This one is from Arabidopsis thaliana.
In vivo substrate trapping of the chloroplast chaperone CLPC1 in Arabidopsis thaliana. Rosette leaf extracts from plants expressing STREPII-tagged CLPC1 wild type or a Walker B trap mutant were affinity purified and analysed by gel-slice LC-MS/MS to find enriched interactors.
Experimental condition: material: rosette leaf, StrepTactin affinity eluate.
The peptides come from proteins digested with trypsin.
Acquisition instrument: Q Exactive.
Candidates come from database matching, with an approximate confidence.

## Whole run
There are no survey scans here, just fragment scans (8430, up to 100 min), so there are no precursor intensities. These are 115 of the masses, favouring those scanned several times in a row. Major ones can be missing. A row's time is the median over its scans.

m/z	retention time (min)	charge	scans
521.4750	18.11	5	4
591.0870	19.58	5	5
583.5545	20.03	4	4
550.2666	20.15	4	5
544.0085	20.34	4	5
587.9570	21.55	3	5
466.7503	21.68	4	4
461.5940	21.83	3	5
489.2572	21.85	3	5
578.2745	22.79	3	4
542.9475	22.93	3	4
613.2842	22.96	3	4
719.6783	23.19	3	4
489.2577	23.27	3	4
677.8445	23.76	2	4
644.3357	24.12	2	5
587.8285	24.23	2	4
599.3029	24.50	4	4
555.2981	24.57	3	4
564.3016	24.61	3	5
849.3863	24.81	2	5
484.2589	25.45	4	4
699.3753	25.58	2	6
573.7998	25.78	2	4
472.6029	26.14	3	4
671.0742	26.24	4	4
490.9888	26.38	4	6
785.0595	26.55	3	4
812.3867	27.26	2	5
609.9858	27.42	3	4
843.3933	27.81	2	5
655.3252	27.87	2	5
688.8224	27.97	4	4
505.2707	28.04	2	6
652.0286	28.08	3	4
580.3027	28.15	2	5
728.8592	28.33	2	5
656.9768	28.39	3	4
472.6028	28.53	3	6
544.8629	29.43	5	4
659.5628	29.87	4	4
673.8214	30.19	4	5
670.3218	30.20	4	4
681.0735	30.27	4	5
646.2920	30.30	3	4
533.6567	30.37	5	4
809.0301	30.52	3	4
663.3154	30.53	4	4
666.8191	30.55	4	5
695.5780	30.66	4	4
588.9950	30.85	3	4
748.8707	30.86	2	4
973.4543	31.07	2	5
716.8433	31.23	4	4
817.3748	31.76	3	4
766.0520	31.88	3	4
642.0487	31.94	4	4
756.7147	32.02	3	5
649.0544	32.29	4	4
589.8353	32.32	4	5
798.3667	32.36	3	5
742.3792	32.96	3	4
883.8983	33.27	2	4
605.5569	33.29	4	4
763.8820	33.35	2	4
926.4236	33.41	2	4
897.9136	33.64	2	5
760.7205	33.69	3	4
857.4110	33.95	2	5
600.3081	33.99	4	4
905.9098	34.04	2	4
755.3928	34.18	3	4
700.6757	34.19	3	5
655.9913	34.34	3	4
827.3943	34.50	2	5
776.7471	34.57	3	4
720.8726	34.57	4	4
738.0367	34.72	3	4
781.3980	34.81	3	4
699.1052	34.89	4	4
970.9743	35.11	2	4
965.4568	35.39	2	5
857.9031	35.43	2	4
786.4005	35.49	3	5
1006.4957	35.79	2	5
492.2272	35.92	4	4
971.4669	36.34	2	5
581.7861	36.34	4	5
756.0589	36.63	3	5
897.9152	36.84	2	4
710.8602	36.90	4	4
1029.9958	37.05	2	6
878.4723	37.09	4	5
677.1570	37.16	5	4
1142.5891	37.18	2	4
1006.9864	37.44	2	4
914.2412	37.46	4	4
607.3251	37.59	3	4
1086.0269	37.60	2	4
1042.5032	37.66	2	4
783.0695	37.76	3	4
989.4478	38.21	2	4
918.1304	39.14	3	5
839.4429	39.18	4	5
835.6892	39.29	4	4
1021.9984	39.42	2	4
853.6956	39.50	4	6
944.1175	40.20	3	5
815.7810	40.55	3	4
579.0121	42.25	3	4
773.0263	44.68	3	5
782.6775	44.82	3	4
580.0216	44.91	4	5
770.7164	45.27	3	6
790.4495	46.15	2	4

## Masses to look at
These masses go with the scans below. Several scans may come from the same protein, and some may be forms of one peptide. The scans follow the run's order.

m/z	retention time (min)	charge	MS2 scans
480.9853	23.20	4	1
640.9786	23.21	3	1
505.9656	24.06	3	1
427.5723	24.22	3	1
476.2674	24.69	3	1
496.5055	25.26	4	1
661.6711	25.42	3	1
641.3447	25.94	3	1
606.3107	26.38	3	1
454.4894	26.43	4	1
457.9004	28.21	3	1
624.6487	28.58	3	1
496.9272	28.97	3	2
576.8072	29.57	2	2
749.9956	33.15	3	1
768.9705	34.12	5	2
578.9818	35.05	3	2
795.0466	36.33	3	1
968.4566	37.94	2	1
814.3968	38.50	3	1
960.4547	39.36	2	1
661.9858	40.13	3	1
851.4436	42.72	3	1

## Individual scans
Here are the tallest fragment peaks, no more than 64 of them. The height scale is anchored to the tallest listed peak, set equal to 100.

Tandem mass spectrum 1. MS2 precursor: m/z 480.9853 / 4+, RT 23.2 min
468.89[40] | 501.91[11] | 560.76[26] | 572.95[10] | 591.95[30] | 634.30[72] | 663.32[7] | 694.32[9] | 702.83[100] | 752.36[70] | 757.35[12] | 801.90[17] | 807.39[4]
Fragment ions:
468.89 → y_11+++
501.91 → y_12+++
560.76 → y_9++
572.95 → y_14+++
591.95 → y_15+++
634.30 → y_10++
663.32 → y_5
694.32 → y_11-NH3++
702.83 → y_11++
752.36 → y_12++
801.90 → y_13++
Best hit: FGNVVHFGERDC(+57.02)SIQR
Confidence: 0.99
Protein: Biotin carboxylase, chloroplastic (CAC2, O04983)

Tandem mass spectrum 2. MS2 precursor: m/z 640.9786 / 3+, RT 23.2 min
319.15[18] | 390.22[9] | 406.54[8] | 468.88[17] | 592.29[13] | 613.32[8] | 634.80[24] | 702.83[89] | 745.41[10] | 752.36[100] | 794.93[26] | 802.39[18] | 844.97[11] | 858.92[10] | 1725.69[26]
Fragment ions:
702.83 → y_11++
752.36 → y_12++
858.92 → y_14++
Best hit: FGNVVHFGERDC(+57.02)SIQR
Confidence: 0.60
Could also be: none of these (prob. 0.40)
Protein: Biotin carboxylase, chloroplastic (CAC2, O04983), if the peptide is right

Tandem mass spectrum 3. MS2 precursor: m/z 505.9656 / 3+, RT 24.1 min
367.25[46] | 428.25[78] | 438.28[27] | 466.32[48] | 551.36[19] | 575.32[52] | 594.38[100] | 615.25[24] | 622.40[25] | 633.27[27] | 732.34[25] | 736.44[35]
Fragment ions:
367.25 → b_3
438.28 → y_3
466.32 → b_4
551.36 → y_4
575.32 → y_9++
594.38 → b_5
622.40 → y_5
736.44 → y_6
Best hit: RPIVQWNAIYKK
Confidence: 0.99
Protein: Pentatricopeptide repeat-containing protein At1g02150 (At1g02150, Q8LPS6)

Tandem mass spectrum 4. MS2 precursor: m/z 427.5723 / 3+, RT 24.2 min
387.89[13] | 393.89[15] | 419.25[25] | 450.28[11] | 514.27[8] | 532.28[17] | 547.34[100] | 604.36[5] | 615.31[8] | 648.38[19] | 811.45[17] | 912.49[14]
Fragment ions:
393.89 → y_10+++
450.28 → y_3
532.28 → int PGLTY
547.34 → y_4
615.31 → b_6-H2O
648.38 → y_5
811.45 → y_6
912.49 → y_7
Best hit: TPGLTYTPFRK
Confidence: 0.99
Protein: Peptidase A1 domain-containing protein (AXX17_At3g46910, A0A178VK55)

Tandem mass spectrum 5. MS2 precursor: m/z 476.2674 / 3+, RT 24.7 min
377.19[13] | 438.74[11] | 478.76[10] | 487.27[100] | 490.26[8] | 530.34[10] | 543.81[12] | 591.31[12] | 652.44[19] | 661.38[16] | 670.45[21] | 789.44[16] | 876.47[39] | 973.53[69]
Fragment ions:
438.74 → y_7++
478.76 → y_8-NH3++
487.27 → y_8++
530.34 → y_4
543.81 → y_9++
661.38 → y_5
789.44 → y_6
876.47 → y_7
973.53 → y_8
Best hit: GPVSLPSQMNLKR
Confidence: 0.99
Protein: Peptidase A1 domain-containing protein (AXX17_At3g46910, A0A178VK55)

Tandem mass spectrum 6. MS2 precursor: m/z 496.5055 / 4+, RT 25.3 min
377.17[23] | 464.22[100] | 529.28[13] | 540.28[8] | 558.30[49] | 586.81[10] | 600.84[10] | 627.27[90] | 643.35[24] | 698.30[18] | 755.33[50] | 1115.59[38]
Fragment ions:
377.17 → y_3
558.30 → b_11++
627.27 → y_5
643.35 → b_13++
698.30 → y_6
755.33 → y_7
1115.59 → b_11
Best hit: AKHYLSLTSGGLGAYSDSR
Confidence: 0.90
Protein: Glutamate--glyoxylate aminotransferase 1 (GGAT1, Q9LR30) (or a close relative)

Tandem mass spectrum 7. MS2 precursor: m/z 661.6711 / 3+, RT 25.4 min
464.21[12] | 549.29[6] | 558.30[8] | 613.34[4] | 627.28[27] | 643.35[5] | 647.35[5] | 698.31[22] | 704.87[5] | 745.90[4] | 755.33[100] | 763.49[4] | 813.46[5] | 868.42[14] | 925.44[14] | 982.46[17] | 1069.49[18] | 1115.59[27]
Same neutral mass as scan 6, at another charge and at about the same time. Recurring here: scan 6's b_11, b_11++, b_13++, y_5, y_6 and y_7.
Fragment ions:
464.21 → y_4
549.29 → b_11-H2O++
558.30 → b_11++
627.28 → y_5
643.35 → b_13++
698.31 → y_6
755.33 → y_7
813.46 → b_7
868.42 → y_8
925.44 → y_9
982.46 → y_10
1069.49 → y_11
1115.59 → b_11
Best hit: AKHYLSLTSGGLGAYSDSR
Confidence: 0.99
Protein: Glutamate--glyoxylate aminotransferase 1 (GGAT1, Q9LR30) (or a close relative)

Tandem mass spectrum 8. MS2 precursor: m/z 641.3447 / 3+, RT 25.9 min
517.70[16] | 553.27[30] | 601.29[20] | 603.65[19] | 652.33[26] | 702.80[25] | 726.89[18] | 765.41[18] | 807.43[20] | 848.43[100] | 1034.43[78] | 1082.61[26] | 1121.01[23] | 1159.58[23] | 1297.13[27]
Fragment ions:
553.27 → y_5
603.65 → y_16+++
652.33 → y_6
765.41 → y_7
848.43 → y_15++
Best hit: LLDEKEVSDKIVYGGEK
Confidence: 0.90
Protein: Aldehyde dehydrogenase family 3 member H1 (ALDH3H1, Q70DU8)

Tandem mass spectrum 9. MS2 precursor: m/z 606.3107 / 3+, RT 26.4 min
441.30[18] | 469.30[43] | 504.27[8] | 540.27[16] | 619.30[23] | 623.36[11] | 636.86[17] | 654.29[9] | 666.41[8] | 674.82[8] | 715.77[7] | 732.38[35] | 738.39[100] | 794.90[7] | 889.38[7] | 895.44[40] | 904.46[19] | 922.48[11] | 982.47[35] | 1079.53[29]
Fragment ions:
469.30 → b_4
504.27 → y_4
540.27 → y_9++
619.30 → y_5
623.36 → b_6
674.82 → y_12++
732.38 → y_6
738.39 → b_7
895.44 → y_7
904.46 → b_9-H2O
922.48 → b_9
982.47 → y_8
1079.53 → y_9
Best hit: RAQLPGDPSYIDEVEK
Confidence: 0.99
Protein: DEAD-box ATP-dependent RNA helicase 6 (RH6, Q94BV4)

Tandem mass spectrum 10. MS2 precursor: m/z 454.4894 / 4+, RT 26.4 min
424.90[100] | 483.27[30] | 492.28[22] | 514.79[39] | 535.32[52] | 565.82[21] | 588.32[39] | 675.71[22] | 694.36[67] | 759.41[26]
Fragment ions:
424.90 → y_11+++
483.27 → y_5
514.79 → y_9++
588.32 → y_10++
694.36 → y_12++
Best hit: INAEDPFK(+57.02)GFRPGPGR
Confidence: 0.35
Could also be: none of these (prob. 0.65)
Protein: Biotin carboxylase, chloroplastic (CAC2, O04983), if the peptide is right

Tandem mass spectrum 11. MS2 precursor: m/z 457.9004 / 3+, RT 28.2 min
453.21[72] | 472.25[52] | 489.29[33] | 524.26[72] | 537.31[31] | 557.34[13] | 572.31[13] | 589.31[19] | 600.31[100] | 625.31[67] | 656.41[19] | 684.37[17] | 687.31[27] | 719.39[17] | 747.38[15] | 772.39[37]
Fragment ions:
472.25 → b_4
524.26 → y_4
572.31 → a_5
600.31 → b_5
625.31 → y_5
719.39 → a_6
747.38 → b_6
Best hit: RVSEQFTAMFR
Confidence: 0.90
Protein: Tubulin beta-4 chain (TUBB4, P24636) (or a close relative)

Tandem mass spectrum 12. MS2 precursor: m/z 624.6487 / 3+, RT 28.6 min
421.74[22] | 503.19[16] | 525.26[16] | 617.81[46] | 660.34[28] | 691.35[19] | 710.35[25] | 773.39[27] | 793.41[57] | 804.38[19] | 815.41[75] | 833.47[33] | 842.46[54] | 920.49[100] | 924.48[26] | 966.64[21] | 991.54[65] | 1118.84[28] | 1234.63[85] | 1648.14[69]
Fragment ions:
617.81 → y_11++
691.35 → y_12++
833.47 → y_7
920.49 → y_8
991.54 → y_9
1234.63 → y_11
Best hit: IDVYFNEASGGK(+57.02)YVPR
Confidence: 0.35
Could also be: none of these (prob. 0.65)
Protein: Tubulin beta-4 chain (TUBB4, P24636), if the peptide is right

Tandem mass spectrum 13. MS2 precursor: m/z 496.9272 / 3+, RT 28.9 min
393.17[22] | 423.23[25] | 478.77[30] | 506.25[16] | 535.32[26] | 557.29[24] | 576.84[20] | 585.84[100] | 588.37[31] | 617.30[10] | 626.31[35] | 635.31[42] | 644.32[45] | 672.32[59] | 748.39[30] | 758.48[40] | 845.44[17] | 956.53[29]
Fragment ions:
393.17 → y_3
423.23 → y_7++
557.29 → b_5
617.30 → y_5-H2O
626.31 → b_6-H2O
635.31 → y_5
644.32 → b_6
672.32 → y_12-NH3++
748.39 → y_6
845.44 → y_7
Best hit: KLEDASPLEIMDK
Confidence: 0.90
Protein: 5'-adenylylsulfate reductase 2, chloroplastic (APR2, P92981)

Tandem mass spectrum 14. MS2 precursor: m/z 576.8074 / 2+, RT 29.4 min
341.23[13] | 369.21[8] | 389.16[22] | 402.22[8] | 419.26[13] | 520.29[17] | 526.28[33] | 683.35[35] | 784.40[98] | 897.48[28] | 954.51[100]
Against scan 4, this peptide measures about 128.09 Da lighter. Shifted by that mass: that scan's y_5 to 520.29 (y_4 here), y_6 to 683.35 (y_5 here), y_7 to 784.40 (y_6 here).
Fragment ions:
520.29 → y_4
526.28 → y_9++
683.35 → y_5
784.40 → y_6
897.48 → y_7
954.51 → y_8
Best hit: TPGLTYTPFR
Confidence: 0.99
Protein: Peptidase A1 domain-containing protein (AXX17_At3g46910, A0A178VK55)

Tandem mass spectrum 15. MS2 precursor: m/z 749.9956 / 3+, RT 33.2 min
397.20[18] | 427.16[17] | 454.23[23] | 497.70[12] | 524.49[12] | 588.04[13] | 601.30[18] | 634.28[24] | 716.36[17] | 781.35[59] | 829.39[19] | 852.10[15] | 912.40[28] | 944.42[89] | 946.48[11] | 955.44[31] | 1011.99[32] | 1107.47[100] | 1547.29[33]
Fragment ions:
454.23 → y_4
601.30 → y_5
634.28 → b_5
781.35 → b_6
829.39 → y_7
912.40 → b_7
944.42 → y_8
1107.47 → y_9
Best hit: KFNDEFMTQYDNNFGYSK
Confidence: 0.90
Protein: Glutamate--glyoxylate aminotransferase 1 (GGAT1, Q9LR30)

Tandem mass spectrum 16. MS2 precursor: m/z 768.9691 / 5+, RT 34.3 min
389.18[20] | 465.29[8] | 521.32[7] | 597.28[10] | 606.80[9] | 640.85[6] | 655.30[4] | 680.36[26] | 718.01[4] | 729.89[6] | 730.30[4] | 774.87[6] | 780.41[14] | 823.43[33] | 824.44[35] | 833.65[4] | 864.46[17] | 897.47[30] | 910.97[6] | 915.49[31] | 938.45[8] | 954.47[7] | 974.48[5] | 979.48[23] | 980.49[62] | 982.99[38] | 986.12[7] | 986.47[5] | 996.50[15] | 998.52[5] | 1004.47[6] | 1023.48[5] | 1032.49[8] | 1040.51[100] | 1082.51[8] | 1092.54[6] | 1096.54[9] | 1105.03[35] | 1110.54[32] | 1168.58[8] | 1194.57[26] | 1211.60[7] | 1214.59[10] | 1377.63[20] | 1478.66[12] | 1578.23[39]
Fragment ions: no ion series assigned
Best hit: unknown

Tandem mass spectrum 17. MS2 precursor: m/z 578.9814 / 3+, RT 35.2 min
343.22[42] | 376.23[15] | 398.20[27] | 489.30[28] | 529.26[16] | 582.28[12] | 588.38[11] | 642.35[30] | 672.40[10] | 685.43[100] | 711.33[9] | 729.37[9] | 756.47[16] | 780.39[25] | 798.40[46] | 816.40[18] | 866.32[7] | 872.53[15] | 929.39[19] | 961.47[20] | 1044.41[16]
Fragment ions:
343.22 → y_7++
489.30 → y_5
529.26 → b_4
588.38 → y_6
642.35 → b_5
685.43 → y_7
729.37 → b_6
756.47 → y_8
798.40 → b_7-H2O
816.40 → b_7
961.47 → b_8-H2O
Best hit: IHFMLSSYAPVISAAK
Confidence: 0.99
Protein: Tubulin alpha-5 chain (TUBA5, B9DHQ0)

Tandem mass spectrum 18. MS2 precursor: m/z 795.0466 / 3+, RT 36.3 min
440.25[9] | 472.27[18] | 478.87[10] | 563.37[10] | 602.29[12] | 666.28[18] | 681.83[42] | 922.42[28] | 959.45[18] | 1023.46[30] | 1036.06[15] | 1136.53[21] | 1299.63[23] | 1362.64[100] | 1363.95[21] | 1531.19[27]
Fragment ions:
602.29 → y_5-CH4SO
666.28 → y_5
681.83 → y_11++
922.42 → b_9
959.45 → y_8-CH4SO
1023.46 → y_8
1136.53 → y_9
1362.64 → y_11
Best hit: GSQQYSALSVPELTQQM(+15.99)WDAK
Confidence: 0.90
Protein: Tubulin beta-4 chain (TUBB4, P24636) (or a close relative)

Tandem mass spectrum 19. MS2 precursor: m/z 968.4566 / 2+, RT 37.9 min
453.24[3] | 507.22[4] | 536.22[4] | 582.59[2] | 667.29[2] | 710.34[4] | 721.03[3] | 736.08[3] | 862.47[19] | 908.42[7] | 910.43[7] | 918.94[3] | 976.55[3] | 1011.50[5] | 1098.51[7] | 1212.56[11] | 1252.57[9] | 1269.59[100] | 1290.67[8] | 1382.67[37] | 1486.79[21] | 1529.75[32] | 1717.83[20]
Fragment ions:
536.22 → b_5-H2O
710.34 → y_5
910.43 → y_7
1011.50 → y_8
1098.51 → y_9
1212.56 → y_10
1252.57 → y_11-NH3
1269.59 → y_11
1382.67 → y_12
1529.75 → y_13
1717.83 → y_15
Best hit: M(+15.99)ASTFIGNSTSIQEMFR
Confidence: 0.99
Protein: Tubulin beta-4 chain (TUBB4, P24636) (or a close relative)

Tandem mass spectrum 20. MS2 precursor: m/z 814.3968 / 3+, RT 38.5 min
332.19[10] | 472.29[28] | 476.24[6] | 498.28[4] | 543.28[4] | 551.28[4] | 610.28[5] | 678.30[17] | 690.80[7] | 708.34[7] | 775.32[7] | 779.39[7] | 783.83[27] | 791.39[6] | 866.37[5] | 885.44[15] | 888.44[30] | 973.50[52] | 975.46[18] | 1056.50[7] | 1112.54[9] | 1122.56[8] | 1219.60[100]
Fragment ions:
332.19 → b_3
476.24 → y_4
678.30 → y_6
791.39 → y_7
888.44 → y_8
975.46 → y_9
1122.56 → y_10
1219.60 → y_11
Best hit: AFLASYYDKYPFSPLSDDVSR
Confidence: 0.90
Protein: Retinal-binding protein (TOPTELOMERE.1, F4K7W6)

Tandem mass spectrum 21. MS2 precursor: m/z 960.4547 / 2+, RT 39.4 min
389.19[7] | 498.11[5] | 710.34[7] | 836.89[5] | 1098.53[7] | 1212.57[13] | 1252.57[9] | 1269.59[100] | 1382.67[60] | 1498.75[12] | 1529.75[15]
Against scan 19, this peptide measures about 16.00 Da lighter. Recurring here: that scan's y_5, y_9, y_10, y_11, y_12 and y_13.
Fragment ions:
710.34 → y_5
1098.53 → y_9
1212.57 → y_10
1252.57 → y_11-NH3
1269.59 → y_11
1382.67 → y_12
1529.75 → y_13
Best hit: MASTFIGNSTSIQEMFR
Confidence: 0.90
Protein: Tubulin beta-4 chain (TUBB4, P24636) (or a close relative)

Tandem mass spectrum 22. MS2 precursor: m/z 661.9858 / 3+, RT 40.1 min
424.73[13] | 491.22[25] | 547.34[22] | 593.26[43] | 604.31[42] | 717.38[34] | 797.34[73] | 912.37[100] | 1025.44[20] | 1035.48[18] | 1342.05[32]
Fragment ions:
491.22 → b_4
593.26 → y_5
604.31 → b_5
717.38 → b_6
797.34 → y_7
912.37 → y_8
1025.44 → y_9
Best hit: TM(+15.99)LELLNQLDGFSSDER
Confidence: 0.90
Protein: 26S proteasome regulatory subunit 6A homolog A (RPT5A, Q9SEI2)

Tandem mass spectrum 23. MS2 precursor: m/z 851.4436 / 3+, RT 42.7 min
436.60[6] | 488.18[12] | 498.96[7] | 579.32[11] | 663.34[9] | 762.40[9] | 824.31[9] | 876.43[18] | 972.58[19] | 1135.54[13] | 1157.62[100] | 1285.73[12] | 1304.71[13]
Fragment ions:
579.32 → y_11++
663.34 → y_6
762.40 → y_7
876.43 → y_8
1135.54 → b_10
1157.62 → y_11
1304.71 → y_12
Best hit: LYQMQETGALLFPAINVNDSVTK
Confidence: 0.90
Protein: Adenosylhomocysteinase 2 (SAHH2, Q9LK36)

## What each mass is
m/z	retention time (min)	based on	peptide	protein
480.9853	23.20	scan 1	FGNVVHFGERDC(+57.02)SIQR	CAC2
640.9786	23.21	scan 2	FGNVVHFGERDC(+57.02)SIQR (uncertain)	CAC2, if the peptide is right
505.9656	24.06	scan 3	RPIVQWNAIYKK	At1g02150
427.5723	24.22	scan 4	TPGLTYTPFRK	Peptidase A1 domain-containing protein (A0A178VK55)
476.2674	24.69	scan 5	GPVSLPSQMNLKR	Peptidase A1 domain-containing protein (A0A178VK55)
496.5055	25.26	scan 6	AKHYLSLTSGGLGAYSDSR	GGAT1 (or a close relative)
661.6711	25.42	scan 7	AKHYLSLTSGGLGAYSDSR	GGAT1 (or a close relative)
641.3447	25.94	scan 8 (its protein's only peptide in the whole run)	LLDEKEVSDKIVYGGEK	ALDH3H1 (rests on one peptide)
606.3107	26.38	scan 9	RAQLPGDPSYIDEVEK	RH6
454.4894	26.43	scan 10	INAEDPFK(+57.02)GFRPGPGR (only a guess)	CAC2, if the peptide is right
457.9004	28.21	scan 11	RVSEQFTAMFR	TUBB4 (or a close relative)
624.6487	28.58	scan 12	IDVYFNEASGGK(+57.02)YVPR (only a guess)	TUBB4, if the peptide is right
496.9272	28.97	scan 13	KLEDASPLEIMDK	APR2
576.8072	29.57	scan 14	TPGLTYTPFR	Peptidase A1 domain-containing protein (A0A178VK55)
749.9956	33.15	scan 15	KFNDEFMTQYDNNFGYSK	GGAT1
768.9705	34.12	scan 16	unassigned	-
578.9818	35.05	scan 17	IHFMLSSYAPVISAAK	TUBA5
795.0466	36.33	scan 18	GSQQYSALSVPELTQQM(+15.99)WDAK	TUBB4 (or a close relative)
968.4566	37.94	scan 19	M(+15.99)ASTFIGNSTSIQEMFR	TUBB4 (or a close relative)
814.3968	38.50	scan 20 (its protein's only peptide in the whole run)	AFLASYYDKYPFSPLSDDVSR	TOPTELOMERE.1 (rests on one peptide)
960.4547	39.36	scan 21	MASTFIGNSTSIQEMFR	TUBB4 (or a close relative)
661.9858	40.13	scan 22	TM(+15.99)LELLNQLDGFSSDER	RPT5A
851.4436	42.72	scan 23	LYQMQETGALLFPAINVNDSVTK	SAHH2

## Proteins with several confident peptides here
- Scans 4, 5 and 14: 3 peptides of Peptidase A1 domain-containing protein (AXX17_At3g46910, A0A178VK55). These scans cover residues 235-247 and 280-290 of its 470 residues.
- Scans 6, 7 and 15: 2 peptides of Glutamate--glyoxylate aminotransferase 1 (GGAT1, Q9LR30). These scans cover residues 89-107 and 463-480 of its 481 residues. 1 of the peptides could also come from a close relative.
- Scans 11, 18, 19 and 21: 3 peptides of Tubulin beta-4 chain (TUBB4, P24636). These scans cover residues 277-297 and 363-390 of its 444 residues. Each could also come from a close relative. Scan 12 may belong here too.